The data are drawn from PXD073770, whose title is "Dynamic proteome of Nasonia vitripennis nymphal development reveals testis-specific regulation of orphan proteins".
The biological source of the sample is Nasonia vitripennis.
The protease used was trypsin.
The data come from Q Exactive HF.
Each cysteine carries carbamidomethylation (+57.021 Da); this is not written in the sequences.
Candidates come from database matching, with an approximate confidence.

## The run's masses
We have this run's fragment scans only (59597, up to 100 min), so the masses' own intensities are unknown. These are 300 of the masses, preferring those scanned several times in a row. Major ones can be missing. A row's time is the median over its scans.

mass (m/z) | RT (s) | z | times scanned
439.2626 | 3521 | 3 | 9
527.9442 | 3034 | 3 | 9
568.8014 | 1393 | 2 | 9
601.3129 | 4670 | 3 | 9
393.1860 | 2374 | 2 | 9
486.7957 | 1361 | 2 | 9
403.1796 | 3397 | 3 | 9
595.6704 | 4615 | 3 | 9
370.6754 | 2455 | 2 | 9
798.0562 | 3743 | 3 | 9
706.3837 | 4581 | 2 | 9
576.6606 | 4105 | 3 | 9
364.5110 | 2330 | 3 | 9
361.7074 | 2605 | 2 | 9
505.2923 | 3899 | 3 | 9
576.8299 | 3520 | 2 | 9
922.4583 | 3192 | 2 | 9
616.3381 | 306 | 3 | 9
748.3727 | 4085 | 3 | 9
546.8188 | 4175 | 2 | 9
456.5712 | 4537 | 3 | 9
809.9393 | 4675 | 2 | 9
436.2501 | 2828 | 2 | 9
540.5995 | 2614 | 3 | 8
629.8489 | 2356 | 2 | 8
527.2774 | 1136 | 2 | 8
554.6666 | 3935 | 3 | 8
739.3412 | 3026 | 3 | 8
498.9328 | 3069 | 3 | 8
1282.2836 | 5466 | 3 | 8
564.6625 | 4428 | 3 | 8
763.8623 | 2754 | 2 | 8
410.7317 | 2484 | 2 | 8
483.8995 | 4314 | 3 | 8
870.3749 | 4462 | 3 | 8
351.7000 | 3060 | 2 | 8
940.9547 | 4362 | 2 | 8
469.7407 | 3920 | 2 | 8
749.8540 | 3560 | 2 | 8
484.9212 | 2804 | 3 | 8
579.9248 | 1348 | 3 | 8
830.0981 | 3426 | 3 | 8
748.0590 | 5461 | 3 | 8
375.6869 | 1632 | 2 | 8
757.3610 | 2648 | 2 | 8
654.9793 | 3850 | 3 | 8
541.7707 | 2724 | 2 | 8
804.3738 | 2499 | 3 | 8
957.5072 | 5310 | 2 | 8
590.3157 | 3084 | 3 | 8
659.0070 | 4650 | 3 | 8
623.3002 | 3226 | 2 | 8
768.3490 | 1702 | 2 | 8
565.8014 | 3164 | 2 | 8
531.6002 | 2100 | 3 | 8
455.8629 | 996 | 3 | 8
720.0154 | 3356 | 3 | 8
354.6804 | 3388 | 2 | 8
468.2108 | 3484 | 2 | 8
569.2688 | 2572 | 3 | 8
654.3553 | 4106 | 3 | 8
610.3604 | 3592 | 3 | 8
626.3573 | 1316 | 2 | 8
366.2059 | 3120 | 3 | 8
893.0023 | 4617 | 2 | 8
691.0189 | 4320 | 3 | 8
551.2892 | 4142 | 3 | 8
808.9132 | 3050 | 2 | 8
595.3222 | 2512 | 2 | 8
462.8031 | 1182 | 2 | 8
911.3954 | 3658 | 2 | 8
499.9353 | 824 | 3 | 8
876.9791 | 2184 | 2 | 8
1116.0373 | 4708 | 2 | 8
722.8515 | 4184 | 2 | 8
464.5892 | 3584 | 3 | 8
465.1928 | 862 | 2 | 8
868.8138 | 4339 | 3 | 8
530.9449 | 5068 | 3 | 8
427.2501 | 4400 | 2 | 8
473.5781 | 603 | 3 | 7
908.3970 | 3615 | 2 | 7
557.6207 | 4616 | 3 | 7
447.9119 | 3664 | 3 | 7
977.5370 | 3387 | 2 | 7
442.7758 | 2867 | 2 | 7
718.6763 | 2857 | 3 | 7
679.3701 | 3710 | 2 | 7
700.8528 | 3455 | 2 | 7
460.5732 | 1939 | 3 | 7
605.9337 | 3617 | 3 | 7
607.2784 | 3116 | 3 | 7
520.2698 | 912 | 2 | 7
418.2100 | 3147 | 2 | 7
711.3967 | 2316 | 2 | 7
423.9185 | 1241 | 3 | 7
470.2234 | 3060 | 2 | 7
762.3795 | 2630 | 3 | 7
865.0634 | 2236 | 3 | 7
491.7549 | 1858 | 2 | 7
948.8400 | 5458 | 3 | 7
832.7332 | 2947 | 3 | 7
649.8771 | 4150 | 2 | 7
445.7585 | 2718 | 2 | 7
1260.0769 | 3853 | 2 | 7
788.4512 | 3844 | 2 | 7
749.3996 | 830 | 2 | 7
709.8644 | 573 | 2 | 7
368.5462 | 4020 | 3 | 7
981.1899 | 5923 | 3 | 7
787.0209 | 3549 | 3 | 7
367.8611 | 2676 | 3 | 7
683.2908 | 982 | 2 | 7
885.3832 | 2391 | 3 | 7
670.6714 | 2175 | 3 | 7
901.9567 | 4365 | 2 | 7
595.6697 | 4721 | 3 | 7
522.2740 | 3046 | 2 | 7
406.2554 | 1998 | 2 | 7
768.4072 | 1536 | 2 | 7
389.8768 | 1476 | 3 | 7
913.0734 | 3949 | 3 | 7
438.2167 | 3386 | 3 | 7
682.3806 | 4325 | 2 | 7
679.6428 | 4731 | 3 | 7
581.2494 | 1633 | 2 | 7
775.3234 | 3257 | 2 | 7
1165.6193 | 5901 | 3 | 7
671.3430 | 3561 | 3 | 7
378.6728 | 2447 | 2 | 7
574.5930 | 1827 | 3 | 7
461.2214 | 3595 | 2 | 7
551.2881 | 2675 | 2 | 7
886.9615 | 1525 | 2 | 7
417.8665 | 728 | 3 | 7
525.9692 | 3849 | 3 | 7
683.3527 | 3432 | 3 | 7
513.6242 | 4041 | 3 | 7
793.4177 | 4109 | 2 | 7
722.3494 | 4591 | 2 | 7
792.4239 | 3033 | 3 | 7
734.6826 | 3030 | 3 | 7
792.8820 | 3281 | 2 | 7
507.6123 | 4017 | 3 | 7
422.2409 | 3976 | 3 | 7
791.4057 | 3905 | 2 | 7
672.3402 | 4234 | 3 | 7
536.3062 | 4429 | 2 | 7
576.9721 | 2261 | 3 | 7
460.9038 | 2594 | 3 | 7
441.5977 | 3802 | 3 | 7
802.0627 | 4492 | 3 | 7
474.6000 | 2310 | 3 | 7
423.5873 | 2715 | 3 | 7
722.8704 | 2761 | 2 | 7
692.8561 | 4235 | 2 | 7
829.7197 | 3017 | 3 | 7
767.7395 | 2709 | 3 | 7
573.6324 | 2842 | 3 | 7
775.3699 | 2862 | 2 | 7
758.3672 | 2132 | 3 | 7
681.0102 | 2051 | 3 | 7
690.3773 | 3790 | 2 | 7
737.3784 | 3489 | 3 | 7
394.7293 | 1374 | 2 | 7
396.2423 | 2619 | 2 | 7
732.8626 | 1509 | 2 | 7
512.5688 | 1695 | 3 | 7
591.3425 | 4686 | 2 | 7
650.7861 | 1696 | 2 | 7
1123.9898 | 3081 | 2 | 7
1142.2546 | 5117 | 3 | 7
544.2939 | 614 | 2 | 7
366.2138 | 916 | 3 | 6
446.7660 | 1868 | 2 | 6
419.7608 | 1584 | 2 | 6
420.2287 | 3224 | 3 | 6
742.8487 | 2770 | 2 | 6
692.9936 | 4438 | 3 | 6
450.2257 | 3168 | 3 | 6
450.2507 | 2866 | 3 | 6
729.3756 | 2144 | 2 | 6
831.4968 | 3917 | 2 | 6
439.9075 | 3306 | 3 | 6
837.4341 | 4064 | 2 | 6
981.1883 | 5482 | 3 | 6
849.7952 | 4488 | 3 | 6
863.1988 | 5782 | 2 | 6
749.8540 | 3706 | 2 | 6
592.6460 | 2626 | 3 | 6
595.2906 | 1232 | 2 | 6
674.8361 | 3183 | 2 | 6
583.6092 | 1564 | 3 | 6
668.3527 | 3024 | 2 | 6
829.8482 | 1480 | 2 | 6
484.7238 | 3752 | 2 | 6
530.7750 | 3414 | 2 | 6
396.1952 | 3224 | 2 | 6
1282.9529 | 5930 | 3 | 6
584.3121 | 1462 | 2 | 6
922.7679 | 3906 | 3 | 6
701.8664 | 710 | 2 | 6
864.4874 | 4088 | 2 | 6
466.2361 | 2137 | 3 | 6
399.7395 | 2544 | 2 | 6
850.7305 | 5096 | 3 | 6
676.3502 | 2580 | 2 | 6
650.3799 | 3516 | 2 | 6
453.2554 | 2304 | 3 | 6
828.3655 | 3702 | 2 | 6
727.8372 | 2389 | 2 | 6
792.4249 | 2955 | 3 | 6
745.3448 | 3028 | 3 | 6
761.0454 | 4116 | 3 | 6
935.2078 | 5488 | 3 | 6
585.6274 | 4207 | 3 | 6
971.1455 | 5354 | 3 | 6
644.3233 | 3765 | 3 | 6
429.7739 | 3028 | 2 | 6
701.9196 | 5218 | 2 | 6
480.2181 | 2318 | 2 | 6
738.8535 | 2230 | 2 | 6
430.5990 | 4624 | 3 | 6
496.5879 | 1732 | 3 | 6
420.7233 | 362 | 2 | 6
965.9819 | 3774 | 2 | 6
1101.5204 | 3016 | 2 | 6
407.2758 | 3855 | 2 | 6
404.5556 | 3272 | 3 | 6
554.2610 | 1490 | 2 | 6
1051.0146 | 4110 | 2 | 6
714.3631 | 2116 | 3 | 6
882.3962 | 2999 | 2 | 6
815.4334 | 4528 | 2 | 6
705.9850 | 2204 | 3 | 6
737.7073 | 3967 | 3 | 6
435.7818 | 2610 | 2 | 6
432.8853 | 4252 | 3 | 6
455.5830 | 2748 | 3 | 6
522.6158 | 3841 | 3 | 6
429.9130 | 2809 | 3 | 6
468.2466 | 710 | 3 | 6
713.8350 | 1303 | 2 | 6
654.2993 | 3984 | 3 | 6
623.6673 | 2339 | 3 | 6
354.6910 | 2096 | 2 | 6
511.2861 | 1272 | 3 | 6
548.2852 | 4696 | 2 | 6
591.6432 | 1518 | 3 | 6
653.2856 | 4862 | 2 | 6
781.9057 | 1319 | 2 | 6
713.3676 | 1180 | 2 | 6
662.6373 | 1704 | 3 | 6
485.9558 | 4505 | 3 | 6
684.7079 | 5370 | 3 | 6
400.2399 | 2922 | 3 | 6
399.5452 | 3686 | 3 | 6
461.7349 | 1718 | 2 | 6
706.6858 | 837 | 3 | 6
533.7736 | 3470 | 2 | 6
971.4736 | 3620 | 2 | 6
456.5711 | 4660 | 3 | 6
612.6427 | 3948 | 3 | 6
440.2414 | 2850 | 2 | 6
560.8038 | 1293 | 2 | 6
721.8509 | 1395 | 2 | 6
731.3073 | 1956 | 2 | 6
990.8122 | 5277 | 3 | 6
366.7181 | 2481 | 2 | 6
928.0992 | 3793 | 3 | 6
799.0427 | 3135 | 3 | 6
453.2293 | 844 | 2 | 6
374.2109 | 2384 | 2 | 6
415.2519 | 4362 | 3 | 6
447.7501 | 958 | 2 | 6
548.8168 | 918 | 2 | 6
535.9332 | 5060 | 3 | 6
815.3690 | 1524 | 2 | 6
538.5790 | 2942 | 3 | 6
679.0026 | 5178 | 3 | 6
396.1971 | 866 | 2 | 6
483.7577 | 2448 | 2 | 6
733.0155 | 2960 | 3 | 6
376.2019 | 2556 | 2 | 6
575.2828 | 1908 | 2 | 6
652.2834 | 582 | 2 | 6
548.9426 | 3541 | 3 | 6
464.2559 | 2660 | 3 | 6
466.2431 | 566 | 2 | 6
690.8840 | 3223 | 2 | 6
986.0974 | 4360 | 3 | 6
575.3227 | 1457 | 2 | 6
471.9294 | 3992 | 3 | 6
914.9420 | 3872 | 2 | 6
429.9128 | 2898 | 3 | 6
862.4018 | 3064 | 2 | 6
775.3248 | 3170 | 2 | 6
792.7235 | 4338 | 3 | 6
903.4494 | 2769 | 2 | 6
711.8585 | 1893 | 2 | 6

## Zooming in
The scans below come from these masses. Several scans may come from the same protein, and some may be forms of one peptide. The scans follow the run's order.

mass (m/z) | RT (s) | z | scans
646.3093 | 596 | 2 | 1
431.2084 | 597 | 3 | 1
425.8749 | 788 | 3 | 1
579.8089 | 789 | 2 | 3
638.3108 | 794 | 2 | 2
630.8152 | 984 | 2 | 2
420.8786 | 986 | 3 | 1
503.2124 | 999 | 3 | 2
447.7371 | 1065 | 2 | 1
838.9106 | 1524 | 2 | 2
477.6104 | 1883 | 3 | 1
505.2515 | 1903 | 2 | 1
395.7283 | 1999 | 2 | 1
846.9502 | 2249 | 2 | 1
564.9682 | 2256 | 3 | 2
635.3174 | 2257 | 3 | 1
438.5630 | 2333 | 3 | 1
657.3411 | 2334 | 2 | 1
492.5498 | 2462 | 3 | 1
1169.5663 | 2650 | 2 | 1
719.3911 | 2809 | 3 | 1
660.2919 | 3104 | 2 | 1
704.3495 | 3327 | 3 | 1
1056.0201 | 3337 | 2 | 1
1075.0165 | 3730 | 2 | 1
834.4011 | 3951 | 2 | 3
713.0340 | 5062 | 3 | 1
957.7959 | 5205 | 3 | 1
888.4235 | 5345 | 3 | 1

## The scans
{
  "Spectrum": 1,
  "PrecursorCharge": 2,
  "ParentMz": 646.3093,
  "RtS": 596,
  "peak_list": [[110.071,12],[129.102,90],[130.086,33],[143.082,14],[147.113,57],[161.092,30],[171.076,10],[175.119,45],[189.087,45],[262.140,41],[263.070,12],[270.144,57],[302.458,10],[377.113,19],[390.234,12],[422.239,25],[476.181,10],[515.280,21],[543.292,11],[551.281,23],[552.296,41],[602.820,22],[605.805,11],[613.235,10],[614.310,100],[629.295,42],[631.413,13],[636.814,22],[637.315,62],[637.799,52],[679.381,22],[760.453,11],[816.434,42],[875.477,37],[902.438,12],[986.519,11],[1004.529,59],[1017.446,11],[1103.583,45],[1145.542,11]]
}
Annotation: 147.11 -> y1 +K, 422.24 -> y3 +FQ, 551.28 -> y4 +E, 679.38 -> y5 +K, 816.43 -> y6 +H, 515.28 -> y8^2 +NV, 263.07 -> b2 +M(ox)D, 377.11 -> b3 +N, 476.18 -> b4 +V, 613.24 -> b5 +H, 1017.45 -> b8 +KEF, 129.10 -> y1-H2O, 130.09 -> y1-NH3, 614.31 -> prec-CH4SO^2, 637.32 -> prec-H2O^2, 637.80 -> prec-NH3^2, 110.07 -> immonium H
Shortlist:
  M(ox)DNVHKEFQK | 99%
From: Agenet-like domain-containing protein (100121281, A0A7M7HC41)
Likely also present: STVEDEKIKDK, 2+, precursor 646.34. Ions: 189.09 -> b2, 262.14 -> y2, 390.23 -> y3, 631.41 -> y5, 760.45 -> y6, 1004.53 -> y8

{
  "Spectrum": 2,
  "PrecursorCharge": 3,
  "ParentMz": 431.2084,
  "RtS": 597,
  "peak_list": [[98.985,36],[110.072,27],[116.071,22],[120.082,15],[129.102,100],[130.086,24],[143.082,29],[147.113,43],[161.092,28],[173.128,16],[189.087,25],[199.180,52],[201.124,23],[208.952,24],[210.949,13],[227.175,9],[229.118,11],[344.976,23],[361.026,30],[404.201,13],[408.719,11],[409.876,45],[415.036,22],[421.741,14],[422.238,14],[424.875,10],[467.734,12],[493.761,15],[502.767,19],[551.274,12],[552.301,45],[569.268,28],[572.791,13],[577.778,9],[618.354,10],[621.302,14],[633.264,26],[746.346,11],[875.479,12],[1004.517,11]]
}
Same neutral mass as scan 1, in a different charge state and at about the same time. The peaks in common include scan 1's y1, y3 and y4.
Annotation: 147.11 -> y1 +K, 422.24 -> y3 +FQ, 551.27 -> y4 +E, 408.72 -> y6^2 +HK, 572.79 -> y9^2 +DNV, 129.10 -> y1-H2O, 130.09 -> y1-NH3, 409.88 -> prec-CH4SO^3, 110.07 -> immonium H, 120.08 -> immonium F
Shortlist:
  M(ox)DNVHKEFQK | 99%
From: Agenet-like domain-containing protein (100121281, A0A7M7HC41)

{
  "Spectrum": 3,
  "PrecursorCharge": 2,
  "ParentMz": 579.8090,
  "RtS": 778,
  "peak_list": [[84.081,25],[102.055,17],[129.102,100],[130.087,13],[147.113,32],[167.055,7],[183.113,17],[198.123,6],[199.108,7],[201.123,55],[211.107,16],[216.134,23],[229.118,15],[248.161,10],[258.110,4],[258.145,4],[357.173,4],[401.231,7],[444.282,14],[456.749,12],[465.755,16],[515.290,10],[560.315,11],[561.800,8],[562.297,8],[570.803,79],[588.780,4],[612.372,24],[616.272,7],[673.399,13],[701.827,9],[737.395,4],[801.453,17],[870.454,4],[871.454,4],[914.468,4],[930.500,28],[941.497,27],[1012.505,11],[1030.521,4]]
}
Annotation: 147.11 -> y1 +K, 560.32 -> y4 +RQE, 673.40 -> y5 +L, 801.45 -> y6 +Q, 401.23 -> y6^2, 930.50 -> y7 +E, 465.76 -> y7^2, 515.29 -> y8^2 +V, 229.12 -> b2 +EV, 1012.51 -> b8, 129.10 -> y1-H2O, 130.09 -> y1-NH3, 258.15 -> y2-H2O, 456.75 -> y7-H2O^2, 211.11 -> b2-H2O, 737.40 -> b6-H2O, 102.06 -> a1, 201.12 -> a2, 570.80 -> prec-H2O^2, 258.11 -> int(EQ), 84.08 -> immonium K-NH3
Shortlist:
  EVEQLRQEK | 99%
From: Agenet-like domain-containing protein (100121281, A0A7M7HC41)

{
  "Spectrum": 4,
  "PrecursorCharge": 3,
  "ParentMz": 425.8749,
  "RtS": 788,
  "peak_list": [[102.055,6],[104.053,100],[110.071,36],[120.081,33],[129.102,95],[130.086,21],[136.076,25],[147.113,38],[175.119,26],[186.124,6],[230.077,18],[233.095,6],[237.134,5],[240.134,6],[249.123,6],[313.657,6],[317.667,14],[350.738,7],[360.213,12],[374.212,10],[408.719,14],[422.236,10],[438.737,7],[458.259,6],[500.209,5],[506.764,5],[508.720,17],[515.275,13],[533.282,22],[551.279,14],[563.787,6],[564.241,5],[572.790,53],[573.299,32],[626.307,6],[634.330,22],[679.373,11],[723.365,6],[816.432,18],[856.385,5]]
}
Relative to scan 2, this peptide measures about 16.00 Da lighter. Recurring here: scan 2's y1, y3, y4, y6^2 and y9^2.
Annotation: 147.11 -> y1 +K, 422.24 -> y3 +FQ, 551.28 -> y4 +E, 679.37 -> y5 +K, 816.43 -> y6 +H, 408.72 -> y6^2, 458.26 -> y7^2 +V, 515.28 -> y8^2 +N, 572.79 -> y9^2 +D, 129.10 -> y1-H2O, 130.09 -> y1-NH3, 506.76 -> y8-NH3^2, 563.79 -> y9-H2O^2, 230.08 -> int(DN), 237.13 -> int(VH), 102.06 -> immonium E, 104.05 -> immonium M, 110.07 -> immonium H, 120.08 -> immonium F
Shortlist:
  MDNVHKEFQK | 99%
From: Agenet-like domain-containing protein (100121281, A0A7M7HC41)

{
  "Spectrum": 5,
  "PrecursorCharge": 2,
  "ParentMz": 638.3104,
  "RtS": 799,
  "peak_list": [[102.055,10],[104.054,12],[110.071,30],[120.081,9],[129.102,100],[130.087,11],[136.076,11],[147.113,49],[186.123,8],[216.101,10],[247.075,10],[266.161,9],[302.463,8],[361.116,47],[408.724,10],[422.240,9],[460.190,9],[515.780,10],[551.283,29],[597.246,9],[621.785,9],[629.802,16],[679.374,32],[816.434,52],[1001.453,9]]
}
The same neutral mass as scan 4, in a different charge state and at about the same time. Recurring here: that scan's y1, y3, y4, y5, y6 and y6^2.
Annotation: 147.11 -> y1 +K, 422.24 -> y3 +FQ, 551.28 -> y4 +E, 679.37 -> y5 +K, 816.43 -> y6 +H, 408.72 -> y6^2, 247.08 -> b2 +MD, 361.12 -> b3 +N, 460.19 -> b4 +V, 597.25 -> b5 +H, 1001.45 -> b8 +KEF, 129.10 -> y1-H2O, 130.09 -> y1-NH3, 629.80 -> prec-NH3^2, 266.16 -> int(HK), 102.06 -> immonium E, 104.05 -> immonium M, 110.07 -> immonium H, 120.08 -> immonium F
Shortlist:
  MDNVHKEFQK | 99%
From: Agenet-like domain-containing protein (100121281, A0A7M7HC41)

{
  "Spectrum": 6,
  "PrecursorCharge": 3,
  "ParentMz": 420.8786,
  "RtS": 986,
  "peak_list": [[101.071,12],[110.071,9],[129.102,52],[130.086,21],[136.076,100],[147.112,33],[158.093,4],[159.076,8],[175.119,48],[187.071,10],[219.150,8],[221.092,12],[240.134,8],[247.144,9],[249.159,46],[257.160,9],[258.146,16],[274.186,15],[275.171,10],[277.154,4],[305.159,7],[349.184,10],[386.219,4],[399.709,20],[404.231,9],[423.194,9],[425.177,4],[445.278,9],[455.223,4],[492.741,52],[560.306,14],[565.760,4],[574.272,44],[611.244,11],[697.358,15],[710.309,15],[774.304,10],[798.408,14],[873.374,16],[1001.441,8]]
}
Annotation: 147.11 -> y1 +K, 275.17 -> y2 +Q, 445.28 -> y4 +AV, 560.31 -> y5 +D, 697.36 -> y6 +H, 349.18 -> y6^2, 798.41 -> y7 +T, 399.71 -> y7^2, 492.74 -> y9^2 +GE, 574.27 -> y10^2 +Y, 277.15 -> b2 +IY, 129.10 -> y1-H2O, 130.09 -> y1-NH3, 257.16 -> y2-H2O, 258.15 -> y2-NH3, 455.22 -> y8-H2O^2, 565.76 -> y10-NH3^2, 249.16 -> a2, 159.08 -> int(GE-CO), 187.07 -> int(GE), 221.09 -> int(YG), 425.18 -> int(GETH), 101.07 -> immonium Q, 110.07 -> immonium H, 136.08 -> immonium Y
Shortlist:
  IYGETHDAVQK | 99%
From: Agenet-like domain-containing protein (100121281, A0A7M7HC41)

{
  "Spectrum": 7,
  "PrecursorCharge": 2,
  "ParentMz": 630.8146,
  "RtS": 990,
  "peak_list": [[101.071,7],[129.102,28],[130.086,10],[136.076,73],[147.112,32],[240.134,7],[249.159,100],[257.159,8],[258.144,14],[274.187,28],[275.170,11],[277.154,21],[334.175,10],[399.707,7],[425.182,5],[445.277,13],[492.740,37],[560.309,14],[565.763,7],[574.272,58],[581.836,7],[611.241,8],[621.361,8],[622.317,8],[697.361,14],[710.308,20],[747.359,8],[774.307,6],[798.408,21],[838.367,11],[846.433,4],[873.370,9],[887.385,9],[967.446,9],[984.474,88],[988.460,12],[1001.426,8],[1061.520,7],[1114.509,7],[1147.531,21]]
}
The same neutral mass as scan 6, in a different charge state and at about the same time. The peaks in common include scan 6's y1, y2, y4, y6, y7, y7^2, y9^2 and y10^2.
Annotation: 147.11 -> y1 +K, 275.17 -> y2 +Q, 445.28 -> y4 +AV, 697.36 -> y6 +HD, 798.41 -> y7 +T, 399.71 -> y7^2, 984.47 -> y9 +GE, 492.74 -> y9^2, 1147.53 -> y10 +Y, 574.27 -> y10^2, 277.15 -> b2 +IY, 334.18 -> b3 +G, 887.39 -> b8, 1114.51 -> b10 +VQ, 129.10 -> y1-H2O, 130.09 -> y1-NH3, 257.16 -> y2-H2O, 258.14 -> y2-NH3, 967.45 -> y9-NH3, 565.76 -> y10-NH3^2, 249.16 -> a2, 101.07 -> immonium Q, 136.08 -> immonium Y
Shortlist:
  IYGETHDAVQK | 99%
From: Agenet-like domain-containing protein (100121281, A0A7M7HC41)

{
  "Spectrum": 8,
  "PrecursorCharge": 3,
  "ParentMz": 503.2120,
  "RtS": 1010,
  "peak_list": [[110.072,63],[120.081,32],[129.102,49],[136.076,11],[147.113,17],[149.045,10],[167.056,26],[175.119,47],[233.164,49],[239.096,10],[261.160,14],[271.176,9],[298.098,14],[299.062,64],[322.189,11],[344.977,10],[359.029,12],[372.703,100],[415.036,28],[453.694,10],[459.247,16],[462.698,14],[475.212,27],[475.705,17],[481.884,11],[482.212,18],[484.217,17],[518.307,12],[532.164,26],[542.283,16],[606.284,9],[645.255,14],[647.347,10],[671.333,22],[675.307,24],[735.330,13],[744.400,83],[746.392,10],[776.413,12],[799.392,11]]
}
Annotation: 175.12 -> y1 +R, 322.19 -> y2 +F, 459.25 -> y3 +H, 606.28 -> y4 +M(ox), 735.33 -> y5 +E, 298.10 -> b2 +HC, 532.16 -> b4 +SM(ox), 645.26 -> b5 +L, 542.28 -> y4-CH4SO, 799.39 -> y6-CH4SO, 481.88 -> prec-CH4SO^3, 110.07 -> immonium H, 120.08 -> immonium F
Shortlist:
  HCSM(ox)LQEM(ox)HFR | 99%
From: Agenet-like domain-containing protein (100121281, A0A7M7HC41)

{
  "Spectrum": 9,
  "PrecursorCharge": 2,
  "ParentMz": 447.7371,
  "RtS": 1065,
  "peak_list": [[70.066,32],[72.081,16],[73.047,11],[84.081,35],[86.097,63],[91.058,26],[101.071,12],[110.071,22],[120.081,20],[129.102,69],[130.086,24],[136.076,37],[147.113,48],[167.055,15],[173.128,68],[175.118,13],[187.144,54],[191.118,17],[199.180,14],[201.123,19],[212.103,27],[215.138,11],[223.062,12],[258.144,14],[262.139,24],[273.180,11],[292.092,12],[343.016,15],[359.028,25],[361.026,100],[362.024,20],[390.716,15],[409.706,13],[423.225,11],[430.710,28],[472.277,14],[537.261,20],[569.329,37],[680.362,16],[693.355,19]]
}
Annotation: 147.11 -> y1 +K, 262.14 -> y2 +D, 472.28 -> y4 +PI, 569.33 -> y5 +P, 390.72 -> y7^2 +PN, 212.10 -> b2 +NP, 129.10 -> y1-H2O, 130.09 -> y1-NH3, 423.23 -> int(PPID), 70.07 -> immonium P, 84.08 -> immonium K-NH3, 86.10 -> immonium L/I
Shortlist:
  NPNPPIDK | 99%
From: Agenet-like domain-containing protein (100121281, A0A7M7HC41)

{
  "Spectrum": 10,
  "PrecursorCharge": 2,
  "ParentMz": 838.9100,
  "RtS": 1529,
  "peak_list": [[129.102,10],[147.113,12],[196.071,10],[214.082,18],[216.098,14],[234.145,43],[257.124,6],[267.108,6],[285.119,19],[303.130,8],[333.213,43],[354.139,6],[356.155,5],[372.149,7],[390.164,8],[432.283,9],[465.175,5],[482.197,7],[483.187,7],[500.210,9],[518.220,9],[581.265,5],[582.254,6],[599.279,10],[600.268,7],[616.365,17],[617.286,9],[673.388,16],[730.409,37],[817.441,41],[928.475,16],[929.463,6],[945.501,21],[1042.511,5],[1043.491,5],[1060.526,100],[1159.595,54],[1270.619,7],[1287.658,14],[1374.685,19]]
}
Annotation: 147.11 -> y1 +K, 234.15 -> y2 +S, 333.21 -> y3 +V, 432.28 -> y4 +V, 616.37 -> y6 +PS, 673.39 -> y7 +G, 730.41 -> y8 +G, 817.44 -> y9 +S, 945.50 -> y10 +Q, 1060.53 -> y11 +D, 1159.60 -> y12 +V, 1287.66 -> y13 +Q, 1374.69 -> y14 +S, 303.13 -> b4, 390.16 -> b5 +S, 518.22 -> b6 +Q, 617.29 -> b7 +V, 129.10 -> y1-H2O, 928.48 -> y10-NH3, 1042.51 -> y11-H2O, 1043.49 -> y11-NH3, 1270.62 -> y13-NH3, 214.08 -> b3-H2O, 285.12 -> b4-H2O, 372.15 -> b5-H2O, 500.21 -> b6-H2O, 599.28 -> b7-H2O, 600.27 -> b7-NH3, 216.10 -> int(SQ)
Shortlist:
  GSSASQVDQSGGPSVVSK | 99%
From: Agenet-like domain-containing protein (100121281, A0A7M7HC41)

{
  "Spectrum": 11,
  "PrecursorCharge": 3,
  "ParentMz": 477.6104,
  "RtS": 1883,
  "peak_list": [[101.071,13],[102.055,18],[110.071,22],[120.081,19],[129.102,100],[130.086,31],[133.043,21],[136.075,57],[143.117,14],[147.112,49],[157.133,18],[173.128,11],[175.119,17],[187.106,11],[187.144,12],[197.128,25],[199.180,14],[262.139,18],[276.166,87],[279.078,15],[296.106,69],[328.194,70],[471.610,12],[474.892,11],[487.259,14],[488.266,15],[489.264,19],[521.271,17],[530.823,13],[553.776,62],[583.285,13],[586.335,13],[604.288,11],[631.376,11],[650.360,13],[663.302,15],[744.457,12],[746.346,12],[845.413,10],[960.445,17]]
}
Annotation: 147.11 -> y1 +K, 631.38 -> y6, 744.46 -> y7 +L, 530.82 -> y10^2 +STK, 129.10 -> y1-H2O, 130.09 -> y1-NH3, 586.34 -> y11-H2O^2, 101.07 -> a1, 471.61 -> prec-H2O^3, 102.06 -> immonium E
Shortlist:
  QLESTKLQTVGVK | 90%
From: Agenet-like domain-containing protein (100121281, A0A7M7HC41)

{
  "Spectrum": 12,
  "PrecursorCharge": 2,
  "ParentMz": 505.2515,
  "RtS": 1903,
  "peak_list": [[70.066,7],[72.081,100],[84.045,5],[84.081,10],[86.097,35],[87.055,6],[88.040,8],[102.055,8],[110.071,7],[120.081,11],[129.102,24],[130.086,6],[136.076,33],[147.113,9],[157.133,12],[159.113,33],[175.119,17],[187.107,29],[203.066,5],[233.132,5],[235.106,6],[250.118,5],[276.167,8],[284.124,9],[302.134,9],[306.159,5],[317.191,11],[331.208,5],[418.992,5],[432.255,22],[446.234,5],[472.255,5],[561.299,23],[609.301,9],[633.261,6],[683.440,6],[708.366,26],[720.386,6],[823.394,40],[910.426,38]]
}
Annotation: 175.12 -> y1 +R, 331.21 -> y3 +GV, 432.26 -> y4 +T, 561.30 -> y5 +E, 708.37 -> y6 +F, 823.39 -> y7 +D, 910.43 -> y8 +S, 187.11 -> b2 +VS, 302.13 -> b3 +D, 284.12 -> b3-H2O, 159.11 -> a2, 203.07 -> int(SD), 72.08 -> immonium V, 84.05 -> immonium E-H2O, 88.04 -> immonium D, 102.06 -> immonium E, 120.08 -> immonium F
Shortlist:
  VSDFETGVR | 99%
From: Agenet-like domain-containing protein (100121281, A0A7M7HC41)

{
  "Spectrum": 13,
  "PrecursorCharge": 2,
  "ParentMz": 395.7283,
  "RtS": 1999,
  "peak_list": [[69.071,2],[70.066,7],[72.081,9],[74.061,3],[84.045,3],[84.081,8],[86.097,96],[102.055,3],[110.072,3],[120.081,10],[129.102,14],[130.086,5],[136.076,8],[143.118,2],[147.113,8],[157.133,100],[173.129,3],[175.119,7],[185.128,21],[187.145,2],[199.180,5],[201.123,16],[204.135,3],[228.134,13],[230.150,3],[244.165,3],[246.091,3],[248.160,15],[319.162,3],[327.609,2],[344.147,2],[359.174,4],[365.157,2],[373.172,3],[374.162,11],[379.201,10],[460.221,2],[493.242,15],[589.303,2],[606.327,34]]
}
Annotation: 147.11 -> y1 +K, 248.16 -> y2 +T, 379.20 -> y3 +M, 493.24 -> y4 +N, 606.33 -> y5 +I, 185.13 -> b2 +AI, 129.10 -> y1-H2O, 130.09 -> y1-NH3, 230.15 -> y2-H2O, 589.30 -> y5-NH3, 157.13 -> a2, 228.13 -> int(IN), 246.09 -> int(NM), 359.17 -> int(INM), 460.22 -> int(INMT), 74.06 -> immonium T, 84.08 -> immonium K-NH3, 86.10 -> immonium L/I
Shortlist:
  AIINMTK | 99%
From: Agenet-like domain-containing protein (100121281, A0A7M7HC41)

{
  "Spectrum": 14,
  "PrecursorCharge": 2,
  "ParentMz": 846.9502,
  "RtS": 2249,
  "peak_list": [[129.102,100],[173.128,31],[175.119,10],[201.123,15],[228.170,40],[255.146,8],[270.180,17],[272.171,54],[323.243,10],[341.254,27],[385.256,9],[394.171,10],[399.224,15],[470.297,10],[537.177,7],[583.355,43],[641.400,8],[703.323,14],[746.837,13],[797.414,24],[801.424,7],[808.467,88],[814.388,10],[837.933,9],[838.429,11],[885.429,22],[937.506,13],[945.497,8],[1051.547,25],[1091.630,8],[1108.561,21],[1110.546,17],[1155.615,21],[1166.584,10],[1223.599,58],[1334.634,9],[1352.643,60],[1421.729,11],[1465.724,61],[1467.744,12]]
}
Annotation: 175.12 -> y1 +R, 272.17 -> y2 +P, 385.26 -> y3 +I, 583.36 -> y5 +PT, 808.47 -> y7 +PQ, 937.51 -> y8 +E, 1051.55 -> y9 +N, 1166.58 -> y10 +D, 1223.60 -> y11 +G, 1352.64 -> y12 +E, 1465.72 -> y13 +I, 797.41 -> y14^2 +K, 228.17 -> b2 +VK, 341.25 -> b3 +I, 470.30 -> b4 +E, 885.43 -> b8, 1110.55 -> b10 +PQ, 1421.73 -> b13 +PTI, 255.15 -> y2-NH3, 1334.63 -> y12-H2O, 323.24 -> b3-H2O, 838.43 -> prec-NH3^2
Shortlist:
  VKIEGDNEPQPTIPR | 99%
From: Agenet-like domain-containing protein (100121281, A0A7M7HC41)

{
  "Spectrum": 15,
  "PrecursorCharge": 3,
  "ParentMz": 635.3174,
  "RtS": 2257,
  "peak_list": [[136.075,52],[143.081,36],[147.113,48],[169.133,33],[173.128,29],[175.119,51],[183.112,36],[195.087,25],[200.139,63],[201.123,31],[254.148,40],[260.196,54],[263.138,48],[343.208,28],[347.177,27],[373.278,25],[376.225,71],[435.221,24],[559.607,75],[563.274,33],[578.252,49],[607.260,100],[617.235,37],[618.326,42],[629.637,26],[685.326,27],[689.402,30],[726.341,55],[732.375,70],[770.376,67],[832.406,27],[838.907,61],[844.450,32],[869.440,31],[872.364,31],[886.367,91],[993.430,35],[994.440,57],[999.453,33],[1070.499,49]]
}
Annotation: 175.12 -> y1 +R, 343.21 -> y3 +PA, 618.33 -> y5 +FQ, 732.38 -> y6 +N, 869.44 -> y7 +H, 435.22 -> y7^2, 685.33 -> y12^2, 770.38 -> y14^2 +GI, 838.91 -> y15^2 +H, 559.61 -> y15^3, 347.18 -> b3-H2O, 200.14 -> a2, 629.64 -> prec-NH3^3
Shortlist:
  NIHGINTGPMHNFQPAR | 99%
From: Agenet-like domain-containing protein (100121281, A0A7M7HC41)

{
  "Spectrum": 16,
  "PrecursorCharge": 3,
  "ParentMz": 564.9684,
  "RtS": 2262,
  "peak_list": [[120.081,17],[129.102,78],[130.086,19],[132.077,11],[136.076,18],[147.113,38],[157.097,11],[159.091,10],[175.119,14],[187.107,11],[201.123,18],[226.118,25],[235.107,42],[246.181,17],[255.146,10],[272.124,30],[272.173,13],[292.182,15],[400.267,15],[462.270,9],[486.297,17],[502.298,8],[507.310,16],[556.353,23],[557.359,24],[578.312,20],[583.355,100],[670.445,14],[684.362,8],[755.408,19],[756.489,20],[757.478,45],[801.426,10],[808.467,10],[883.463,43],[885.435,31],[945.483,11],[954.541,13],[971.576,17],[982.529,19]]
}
Same neutral mass as scan 14, at another charge and at about the same time. Shared peaks include that scan's b8, y1, y2, y5 and y7.
Annotation: 175.12 -> y1 +R, 272.17 -> y2 +P, 583.36 -> y5 +PTI, 292.18 -> y5^2, 808.47 -> y7 +PQ, 885.44 -> b8, 255.15 -> y2-NH3
Shortlist:
  VKIEGDNEPQPTIPR | 90%
From: Agenet-like domain-containing protein (100121281, A0A7M7HC41)

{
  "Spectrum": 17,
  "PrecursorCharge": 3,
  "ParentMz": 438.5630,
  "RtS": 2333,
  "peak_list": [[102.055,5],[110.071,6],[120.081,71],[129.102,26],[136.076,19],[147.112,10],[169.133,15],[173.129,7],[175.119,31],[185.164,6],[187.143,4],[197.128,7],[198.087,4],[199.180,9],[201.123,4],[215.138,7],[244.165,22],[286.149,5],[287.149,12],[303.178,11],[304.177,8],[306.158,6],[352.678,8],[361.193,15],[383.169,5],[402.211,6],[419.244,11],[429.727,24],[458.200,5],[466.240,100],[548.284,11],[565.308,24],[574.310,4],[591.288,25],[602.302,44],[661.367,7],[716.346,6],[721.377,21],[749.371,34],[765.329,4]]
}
Annotation: 175.12 -> y1 +R, 303.18 -> y2 +Q, 466.24 -> y3 +Y, 565.31 -> y4 +V, 304.18 -> b2 +FR, 602.30 -> b5 +PSN, 749.37 -> b6 +F, 286.15 -> y2-NH3, 548.28 -> y4-NH3, 287.15 -> b2-NH3, 574.31 -> a5, 721.38 -> a6, 120.08 -> immonium F, 136.08 -> immonium Y
Shortlist:
  FRPSNFVYQR | 99%
From: Agenet-like domain-containing protein (100121281, A0A7M7HC41)

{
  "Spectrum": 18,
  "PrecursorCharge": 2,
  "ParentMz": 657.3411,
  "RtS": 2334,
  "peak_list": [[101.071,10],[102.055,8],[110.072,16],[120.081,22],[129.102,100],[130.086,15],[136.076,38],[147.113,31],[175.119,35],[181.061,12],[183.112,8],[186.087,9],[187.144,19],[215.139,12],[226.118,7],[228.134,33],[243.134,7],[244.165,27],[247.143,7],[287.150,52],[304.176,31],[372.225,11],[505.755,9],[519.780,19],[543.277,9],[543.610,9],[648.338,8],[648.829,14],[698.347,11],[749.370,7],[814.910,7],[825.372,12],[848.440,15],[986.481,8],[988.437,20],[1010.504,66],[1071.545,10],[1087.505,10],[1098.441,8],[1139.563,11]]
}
The same neutral mass as scan 17, at another charge and at about the same time. Shared peaks include scan 17's b2, b6 and y1.
Annotation: 175.12 -> y1 +R, 1010.50 -> y8, 505.76 -> y8^2, 304.18 -> b2 +FR, 749.37 -> b6, 848.44 -> b7 +V, 1139.56 -> b9 +YQ, 287.15 -> b2-NH3, 648.34 -> prec-H2O^2, 648.83 -> prec-NH3^2, 247.14 -> int(FV), 101.07 -> immonium Q, 120.08 -> immonium F, 136.08 -> immonium Y
Shortlist:
  FRPSNFVYQR | 90%
From: Agenet-like domain-containing protein (100121281, A0A7M7HC41)

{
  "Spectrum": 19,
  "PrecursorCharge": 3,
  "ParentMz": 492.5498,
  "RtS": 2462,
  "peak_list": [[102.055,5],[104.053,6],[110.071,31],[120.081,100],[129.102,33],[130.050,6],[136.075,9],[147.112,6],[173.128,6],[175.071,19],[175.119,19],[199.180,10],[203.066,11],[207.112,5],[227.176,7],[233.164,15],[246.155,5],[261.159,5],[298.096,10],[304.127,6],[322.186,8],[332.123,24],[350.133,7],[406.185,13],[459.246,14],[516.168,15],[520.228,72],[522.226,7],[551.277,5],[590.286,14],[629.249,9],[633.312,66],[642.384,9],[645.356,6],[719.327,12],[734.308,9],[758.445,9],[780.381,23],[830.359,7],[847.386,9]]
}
Compared with scan 8, this peptide measures about 31.99 Da lighter. Recurring here: that scan's b2, y1, y2 and y3.
Annotation: 175.12 -> y1 +R, 322.19 -> y2 +F, 459.25 -> y3 +H, 590.29 -> y4 +M, 719.33 -> y5 +E, 847.39 -> y6 +Q, 298.10 -> b2 +HC, 516.17 -> b4 +SM, 629.25 -> b5 +L, 830.36 -> y6-NH3, 102.06 -> immonium E, 104.05 -> immonium M, 110.07 -> immonium H, 120.08 -> immonium F
Shortlist:
  HCSMLQEMHFR | 99%
From: Agenet-like domain-containing protein (100121281, A0A7M7HC41)
Likely also present: DSFLNCAR, 2+, precursor 491.72. Ions: 203.07 -> b2, 246.16 -> y2, 350.13 -> b3, 406.19 -> y3, 520.23 -> y4, 633.31 -> y5, 780.38 -> y6

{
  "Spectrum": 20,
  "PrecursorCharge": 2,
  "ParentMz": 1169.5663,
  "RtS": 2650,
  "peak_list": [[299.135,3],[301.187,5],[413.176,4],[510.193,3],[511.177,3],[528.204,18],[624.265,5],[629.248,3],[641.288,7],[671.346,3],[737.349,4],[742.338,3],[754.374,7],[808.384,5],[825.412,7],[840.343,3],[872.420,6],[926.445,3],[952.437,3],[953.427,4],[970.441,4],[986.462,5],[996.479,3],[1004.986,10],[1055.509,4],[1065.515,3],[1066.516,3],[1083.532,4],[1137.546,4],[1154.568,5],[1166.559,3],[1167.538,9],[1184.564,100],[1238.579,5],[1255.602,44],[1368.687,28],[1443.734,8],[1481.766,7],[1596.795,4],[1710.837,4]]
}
Annotation: 301.19 -> y3 +GPK, 671.35 -> y6 +NQQ, 872.42 -> y8 +SN, 986.46 -> y9 +N, 1184.56 -> y11 +PT, 1255.60 -> y12 +A, 1368.69 -> y13 +L, 1481.77 -> y14 +I, 1596.80 -> y15 +D, 1710.84 -> y16 +N, 1004.99 -> y19^2 +PSN, 1055.51 -> y20^2 +T, 742.34 -> b7, 970.44 -> b9 +DI, 1083.53 -> b10 +L, 1154.57 -> b11 +A, 1166.56 -> y11-H2O, 1167.54 -> y11-NH3, 1238.58 -> y12-NH3, 996.48 -> y19-NH3^2, 840.34 -> b8-NH3, 952.44 -> b9-H2O, 953.43 -> b9-NH3, 1065.52 -> b10-H2O, 1137.55 -> b11-NH3, 299.14 -> int(PSN), 413.18 -> int(PSNN), 528.20 -> int(PSNND), 641.29 -> int(PSNNDI), 1066.52 -> b10-H2O 13C
Shortlist:
  EVTPSNNDILAPTNSNNQQGPK | 99%
From: Agenet-like domain-containing protein (100121281, A0A7M7HC41)

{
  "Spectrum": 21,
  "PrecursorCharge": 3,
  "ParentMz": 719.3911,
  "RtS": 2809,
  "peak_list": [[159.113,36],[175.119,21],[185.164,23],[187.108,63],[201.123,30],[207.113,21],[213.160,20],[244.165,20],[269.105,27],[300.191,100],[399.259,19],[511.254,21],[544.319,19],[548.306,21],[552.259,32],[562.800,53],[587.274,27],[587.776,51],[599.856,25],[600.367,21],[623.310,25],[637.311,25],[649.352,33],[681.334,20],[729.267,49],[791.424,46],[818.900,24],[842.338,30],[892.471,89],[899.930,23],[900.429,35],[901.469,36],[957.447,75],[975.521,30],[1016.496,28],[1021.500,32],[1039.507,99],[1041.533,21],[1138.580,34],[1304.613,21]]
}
Annotation: 175.12 -> y1 +R, 544.32 -> y4 +QQL, 901.47 -> y7 +EID, 201.12 -> a2
Shortlist:
  EVEQLRQEKLEIDQQLR with an M+2 precursor | 55%
From: Agenet-like domain-containing protein (100121281, A0A7M7HC41), if the peptide is right

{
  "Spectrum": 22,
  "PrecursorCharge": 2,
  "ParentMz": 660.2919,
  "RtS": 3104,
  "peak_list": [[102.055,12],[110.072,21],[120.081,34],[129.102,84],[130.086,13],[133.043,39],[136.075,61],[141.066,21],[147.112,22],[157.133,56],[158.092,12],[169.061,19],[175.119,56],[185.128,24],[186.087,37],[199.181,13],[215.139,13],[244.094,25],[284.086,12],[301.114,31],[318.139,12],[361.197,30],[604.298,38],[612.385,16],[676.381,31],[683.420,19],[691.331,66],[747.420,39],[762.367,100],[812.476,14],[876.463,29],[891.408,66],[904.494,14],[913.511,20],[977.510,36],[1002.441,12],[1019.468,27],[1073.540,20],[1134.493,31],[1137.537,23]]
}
Annotation: 175.12 -> y1 +R, 361.20 -> y2 +W, 604.30 -> y4 +GW, 691.33 -> y5 +S, 762.37 -> y6 +A, 891.41 -> y7 +E, 1019.47 -> y8 +Q, 1134.49 -> y9 +D, 186.09 -> b2 +AN, 301.11 -> b3 +D, 1002.44 -> y8-NH3, 169.06 -> b2-NH3, 284.09 -> b3-NH3, 158.09 -> a2, 244.09 -> int(DQ), 102.06 -> immonium E
Shortlist:
  ANDQEASGWWR | 99%
From: Agenet-like domain-containing protein (100121281, A0A7M7HC41)

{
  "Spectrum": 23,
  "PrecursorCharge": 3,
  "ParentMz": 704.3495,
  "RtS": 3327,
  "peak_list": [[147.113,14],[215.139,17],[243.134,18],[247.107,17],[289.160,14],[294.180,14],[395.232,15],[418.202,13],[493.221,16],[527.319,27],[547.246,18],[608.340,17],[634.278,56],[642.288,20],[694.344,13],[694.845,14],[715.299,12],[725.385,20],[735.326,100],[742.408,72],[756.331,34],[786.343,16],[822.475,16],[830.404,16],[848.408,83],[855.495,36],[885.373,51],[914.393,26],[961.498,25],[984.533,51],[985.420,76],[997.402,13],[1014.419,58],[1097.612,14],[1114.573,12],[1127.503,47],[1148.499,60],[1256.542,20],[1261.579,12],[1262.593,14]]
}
Annotation: 147.11 -> y1 +K, 294.18 -> y2 +F, 395.23 -> y3 +T, 642.29 -> y5 +SC, 756.33 -> y6 +N, 885.37 -> y7 +E, 1014.42 -> y8 +E, 1127.50 -> y9 +L, 1256.54 -> y10 +E, 527.32 -> b5, 742.41 -> b7 +TN, 855.50 -> b8 +I, 984.53 -> b9 +E, 1097.61 -> b10 +L, 997.40 -> y8-NH3, 725.39 -> b7-NH3, 215.14 -> int(IT), 243.13 -> int(IE)
Shortlist:
  KVEGITNIELEENSCTFK | 99%
From: Agenet-like domain-containing protein (100121281, A0A7M7HC41)
Likely also present: AYDHVEAQAYILTSEEGGR, 3+, precursor 703.67. Ions: 289.16 -> y3, 418.20 -> y4, 547.25 -> y5, 634.28 -> y6, 715.30 -> b6, 735.33 -> y7, 786.34 -> b7, 848.41 -> y8, 914.39 -> b8, 961.50 -> y9, 1148.50 -> b10, 1261.58 -> b11

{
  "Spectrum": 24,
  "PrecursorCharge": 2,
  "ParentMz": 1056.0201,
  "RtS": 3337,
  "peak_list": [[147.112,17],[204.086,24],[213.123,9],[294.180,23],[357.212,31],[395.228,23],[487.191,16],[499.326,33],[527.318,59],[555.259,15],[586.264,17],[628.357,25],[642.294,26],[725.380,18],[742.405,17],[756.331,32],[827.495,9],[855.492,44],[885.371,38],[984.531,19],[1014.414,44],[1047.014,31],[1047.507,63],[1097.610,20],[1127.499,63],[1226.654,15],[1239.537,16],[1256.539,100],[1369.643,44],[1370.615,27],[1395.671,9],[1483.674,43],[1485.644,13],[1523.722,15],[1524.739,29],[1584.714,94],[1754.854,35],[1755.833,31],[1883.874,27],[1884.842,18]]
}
The same neutral mass as scan 23, in a different charge state and at about the same time. Shared peaks include scan 23's y2, y3, y5, y6, y7, y8, y9 and y10.
Annotation: 147.11 -> y1 +K, 294.18 -> y2 +F, 395.23 -> y3 +T, 555.26 -> y4 +C, 642.29 -> y5 +S, 756.33 -> y6 +N, 885.37 -> y7 +E, 1014.41 -> y8 +E, 1127.50 -> y9 +L, 1256.54 -> y10 +E, 1369.64 -> y11 +I, 1483.67 -> y12 +N, 1584.71 -> y13 +T, 1883.87 -> y16 +EGI, 357.21 -> b3 +KVE, 527.32 -> b5 +GI, 628.36 -> b6 +T, 742.41 -> b7 +N, 855.49 -> b8 +I, 984.53 -> b9 +E, 1097.61 -> b10 +L, 1226.65 -> b11 +E, 725.38 -> b7-NH3, 499.33 -> a5, 827.50 -> a8, 1047.01 -> prec-H2O^2, 1047.51 -> prec-NH3^2
Shortlist:
  KVEGITNIELEENSCTFK | 99%
From: Agenet-like domain-containing protein (100121281, A0A7M7HC41)

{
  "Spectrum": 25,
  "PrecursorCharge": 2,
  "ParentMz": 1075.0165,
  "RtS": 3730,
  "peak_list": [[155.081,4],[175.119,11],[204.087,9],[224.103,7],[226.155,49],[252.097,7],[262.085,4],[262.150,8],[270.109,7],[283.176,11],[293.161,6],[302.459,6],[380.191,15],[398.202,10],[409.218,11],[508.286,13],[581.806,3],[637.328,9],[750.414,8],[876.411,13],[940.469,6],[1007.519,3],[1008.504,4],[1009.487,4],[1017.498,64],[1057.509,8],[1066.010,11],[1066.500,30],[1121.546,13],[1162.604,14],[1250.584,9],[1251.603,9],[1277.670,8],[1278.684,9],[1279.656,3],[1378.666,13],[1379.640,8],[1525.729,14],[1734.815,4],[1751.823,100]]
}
Annotation: 175.12 -> y1 +R, 262.15 -> y2 +S, 409.22 -> y3 +F, 508.29 -> y4 +V, 637.33 -> y5 +E, 750.41 -> y6 +I, 1007.52 -> y8 +QE, 1121.55 -> y9 +N, 1250.58 -> y10 +E, 1378.67 -> y11 +Q, 1525.73 -> y12 +F, 1751.82 -> y14 +PE, 876.41 -> y14^2, 940.47 -> y15^2 +K, 1017.50 -> y17^2 +GP, 270.11 -> b3 +DGP, 398.20 -> b4 +K, 1734.82 -> y14-NH3, 1008.50 -> y17-H2O^2, 252.10 -> b3-H2O, 380.19 -> b4-H2O, 1066.01 -> prec-H2O^2, 1066.50 -> prec-NH3^2, 155.08 -> int(GP), 226.16 -> int(PK), 283.18 -> int(GPK)
Shortlist:
  DGPKPEFQENQEIEVFSR | 99%
From: Agenet-like domain-containing protein (100121281, A0A7M7HC41)

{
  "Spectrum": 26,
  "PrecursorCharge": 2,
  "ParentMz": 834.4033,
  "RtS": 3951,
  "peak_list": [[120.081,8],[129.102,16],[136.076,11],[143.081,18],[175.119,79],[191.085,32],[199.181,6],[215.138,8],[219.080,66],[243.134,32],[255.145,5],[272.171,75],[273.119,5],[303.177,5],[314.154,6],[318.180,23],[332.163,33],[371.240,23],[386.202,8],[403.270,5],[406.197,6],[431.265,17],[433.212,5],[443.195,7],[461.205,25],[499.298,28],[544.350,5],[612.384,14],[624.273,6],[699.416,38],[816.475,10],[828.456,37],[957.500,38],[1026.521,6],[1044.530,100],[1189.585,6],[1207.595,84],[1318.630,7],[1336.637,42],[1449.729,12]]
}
Annotation: 175.12 -> y1 +R, 272.17 -> y2 +P, 371.24 -> y3 +V, 499.30 -> y4 +Q, 612.38 -> y5 +I, 699.42 -> y6 +S, 828.46 -> y7 +E, 957.50 -> y8 +E, 1044.53 -> y9 +S, 1207.60 -> y10 +Y, 1336.64 -> y11 +E, 1449.73 -> y12 +L, 219.08 -> b2 +SM, 332.16 -> b3 +L, 461.21 -> b4 +E, 624.27 -> b5 +Y, 255.15 -> y2-NH3, 1026.52 -> y9-H2O, 1189.59 -> y10-H2O, 1318.63 -> y11-H2O, 314.15 -> b3-H2O, 443.20 -> b4-H2O, 191.09 -> a2, 433.21 -> a4, 215.14 -> int(LE-CO), 243.13 -> int(LE), 406.20 -> int(LEY), 136.08 -> immonium Y
Shortlist:
  SMLEYSEESIQVPR | 99%
From: Agenet-like domain-containing protein (100121281, A0A7M7HC41)

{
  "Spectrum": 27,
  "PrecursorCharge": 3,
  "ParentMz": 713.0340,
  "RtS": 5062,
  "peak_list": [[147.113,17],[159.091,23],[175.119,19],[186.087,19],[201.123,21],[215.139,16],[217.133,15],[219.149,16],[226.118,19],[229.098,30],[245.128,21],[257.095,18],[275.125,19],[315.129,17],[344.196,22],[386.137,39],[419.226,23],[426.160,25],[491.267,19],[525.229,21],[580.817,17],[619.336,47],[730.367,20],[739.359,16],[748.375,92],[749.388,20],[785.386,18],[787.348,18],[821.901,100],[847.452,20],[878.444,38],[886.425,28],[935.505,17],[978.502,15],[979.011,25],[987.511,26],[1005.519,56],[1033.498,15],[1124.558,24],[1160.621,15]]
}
Annotation: 147.11 -> y1 +K, 419.23 -> y4 +SNA, 619.34 -> y6 +SI, 748.38 -> y7 +E, 847.45 -> y8 +V, 1005.52 -> y10 +GT, 749.39 -> y14^2, 787.35 -> b7, 886.43 -> b8 +V, 1033.50 -> b9 +F, 201.12 -> y2-NH3, 730.37 -> y7-H2O, 987.51 -> y10-H2O, 426.16 -> b4-H2O, 525.23 -> b5-H2O, 186.09 -> int(GQ), 217.13 -> int(PF-CO), 245.13 -> int(PF), 315.13 -> int(EGQ), 344.20 -> int(VPF), 491.27 -> int(PFVF)
Shortlist:
  EEGQVPFVFVGTVESISNAK | 99%
From: Agenet-like domain-containing protein (100121281, A0A7M7HC41)

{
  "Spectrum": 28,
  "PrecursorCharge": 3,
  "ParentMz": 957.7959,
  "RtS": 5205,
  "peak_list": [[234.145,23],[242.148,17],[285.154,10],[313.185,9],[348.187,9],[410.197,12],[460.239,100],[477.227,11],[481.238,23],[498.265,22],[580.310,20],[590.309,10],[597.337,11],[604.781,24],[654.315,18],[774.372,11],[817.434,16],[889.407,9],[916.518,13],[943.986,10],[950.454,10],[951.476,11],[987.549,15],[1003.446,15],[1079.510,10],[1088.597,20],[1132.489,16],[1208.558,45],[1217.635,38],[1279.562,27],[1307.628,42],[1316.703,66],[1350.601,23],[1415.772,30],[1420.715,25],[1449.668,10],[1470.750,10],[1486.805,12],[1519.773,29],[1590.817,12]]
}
Annotation: 234.15 -> y2 +SK, 460.24 -> y4 +PE, 774.37 -> y6 +WQ, 889.41 -> y7 +D, 1003.45 -> y8 +N, 1132.49 -> y9 +E, 1279.56 -> y10 +F, 1350.60 -> y11 +A, 1449.67 -> y12 +V, 1079.51 -> b9, 1208.56 -> b10 +E, 604.78 -> b10^2, 1307.63 -> b11 +V, 654.32 -> b11^2, 1420.72 -> b12 +L, 1519.77 -> b13 +V, 1590.82 -> b14 +A, 817.43 -> b7-H2O
Shortlist:
  AFVRDVFDEEVLVAFENDWQPESK with an M+2 precursor | 99%
From: Agenet-like domain-containing protein (100121281, A0A7M7HC41)

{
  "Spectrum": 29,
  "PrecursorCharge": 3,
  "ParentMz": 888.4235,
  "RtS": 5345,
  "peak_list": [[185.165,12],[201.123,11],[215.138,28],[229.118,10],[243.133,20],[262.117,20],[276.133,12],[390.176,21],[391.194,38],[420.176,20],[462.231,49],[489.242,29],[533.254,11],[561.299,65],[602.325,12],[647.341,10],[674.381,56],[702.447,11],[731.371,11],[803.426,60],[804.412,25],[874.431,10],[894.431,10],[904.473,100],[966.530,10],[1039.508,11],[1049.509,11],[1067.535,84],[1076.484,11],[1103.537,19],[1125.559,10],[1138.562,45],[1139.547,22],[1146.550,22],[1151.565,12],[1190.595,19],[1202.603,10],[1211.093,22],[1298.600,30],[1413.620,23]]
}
Annotation: 391.19 -> y3 +SER, 462.23 -> y4 +A, 561.30 -> y5 +V, 674.38 -> y6 +I, 803.43 -> y7 +E, 904.47 -> y8 +T, 1067.54 -> y9 +Y, 1138.56 -> y10 +A, 1298.60 -> y11 +C, 1413.62 -> y12 +D, 262.12 -> b3 +GGF, 390.18 -> b4 +Q, 489.24 -> b5 +V, 602.33 -> b6 +I, 731.37 -> b7 +E, 894.43 -> b8 +Y, 1049.51 -> y9-H2O, 215.14 -> int(IE-CO), 243.13 -> int(IE), 276.13 -> int(FQ)
Shortlist:
  GGFQVIEYLGWDCAYTEIVASER | 99%
From: Agenet-like domain-containing protein (100121281, A0A7M7HC41)

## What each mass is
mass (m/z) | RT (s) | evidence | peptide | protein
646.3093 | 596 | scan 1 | M(ox)DNVHKEFQK | Agenet-like domain-containing protein (A0A7M7HC41)
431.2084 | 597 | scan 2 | M(ox)DNVHKEFQK | Agenet-like domain-containing protein (A0A7M7HC41)
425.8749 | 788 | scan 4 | MDNVHKEFQK | Agenet-like domain-containing protein (A0A7M7HC41)
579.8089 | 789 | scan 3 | EVEQLRQEK | Agenet-like domain-containing protein (A0A7M7HC41)
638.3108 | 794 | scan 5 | MDNVHKEFQK | Agenet-like domain-containing protein (A0A7M7HC41)
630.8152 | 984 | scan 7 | IYGETHDAVQK | Agenet-like domain-containing protein (A0A7M7HC41)
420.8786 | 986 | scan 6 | IYGETHDAVQK | Agenet-like domain-containing protein (A0A7M7HC41)
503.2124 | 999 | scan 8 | HCSM(ox)LQEM(ox)HFR | Agenet-like domain-containing protein (A0A7M7HC41)
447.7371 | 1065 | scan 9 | NPNPPIDK | Agenet-like domain-containing protein (A0A7M7HC41)
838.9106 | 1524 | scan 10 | GSSASQVDQSGGPSVVSK | Agenet-like domain-containing protein (A0A7M7HC41)
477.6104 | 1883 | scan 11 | QLESTKLQTVGVK | Agenet-like domain-containing protein (A0A7M7HC41)
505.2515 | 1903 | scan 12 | VSDFETGVR | Agenet-like domain-containing protein (A0A7M7HC41)
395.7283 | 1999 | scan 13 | AIINMTK | Agenet-like domain-containing protein (A0A7M7HC41)
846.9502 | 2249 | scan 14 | VKIEGDNEPQPTIPR | Agenet-like domain-containing protein (A0A7M7HC41)
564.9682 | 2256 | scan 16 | VKIEGDNEPQPTIPR | Agenet-like domain-containing protein (A0A7M7HC41)
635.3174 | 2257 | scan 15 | NIHGINTGPMHNFQPAR | Agenet-like domain-containing protein (A0A7M7HC41)
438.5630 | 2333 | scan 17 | FRPSNFVYQR | Agenet-like domain-containing protein (A0A7M7HC41)
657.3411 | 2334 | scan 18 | FRPSNFVYQR | Agenet-like domain-containing protein (A0A7M7HC41)
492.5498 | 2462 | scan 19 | HCSMLQEMHFR | Agenet-like domain-containing protein (A0A7M7HC41)
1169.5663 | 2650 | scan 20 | EVTPSNNDILAPTNSNNQQGPK | Agenet-like domain-containing protein (A0A7M7HC41)
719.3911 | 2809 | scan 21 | EVEQLRQEKLEIDQQLR with an M+2 precursor (uncertain) | Agenet-like domain-containing protein (A0A7M7HC41), if the peptide is right
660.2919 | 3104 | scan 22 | ANDQEASGWWR | Agenet-like domain-containing protein (A0A7M7HC41)
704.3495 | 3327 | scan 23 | KVEGITNIELEENSCTFK | Agenet-like domain-containing protein (A0A7M7HC41)
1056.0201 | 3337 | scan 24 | KVEGITNIELEENSCTFK | Agenet-like domain-containing protein (A0A7M7HC41)
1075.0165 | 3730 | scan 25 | DGPKPEFQENQEIEVFSR | Agenet-like domain-containing protein (A0A7M7HC41)
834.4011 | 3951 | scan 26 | SMLEYSEESIQVPR | Agenet-like domain-containing protein (A0A7M7HC41)
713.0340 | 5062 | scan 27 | EEGQVPFVFVGTVESISNAK | Agenet-like domain-containing protein (A0A7M7HC41)
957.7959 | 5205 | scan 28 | AFVRDVFDEEVLVAFENDWQPESK with an M+2 precursor | Agenet-like domain-containing protein (A0A7M7HC41)
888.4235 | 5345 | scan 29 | GGFQVIEYLGWDCAYTEIVASER | Agenet-like domain-containing protein (A0A7M7HC41)

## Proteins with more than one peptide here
- Scans 1, 2, 3, 4, 5, 6, 7, 8, 9, 10, 11, 12, 13, 14, 15, 16, 17, 18, 19, 20, 22, 23, 24, 25, 26, 27, 28 and 29: 20 peptides of Agenet-like domain-containing protein (100121281, A0A7M7HC41). These scans cover residues 18-41, 53-111, 116-123, 143-152, 180-190, 208-239, 271-299, 302-315, 346-380, 392-400, 409-425 and 575-614 of its 642 residues. Scan 21 may belong here too.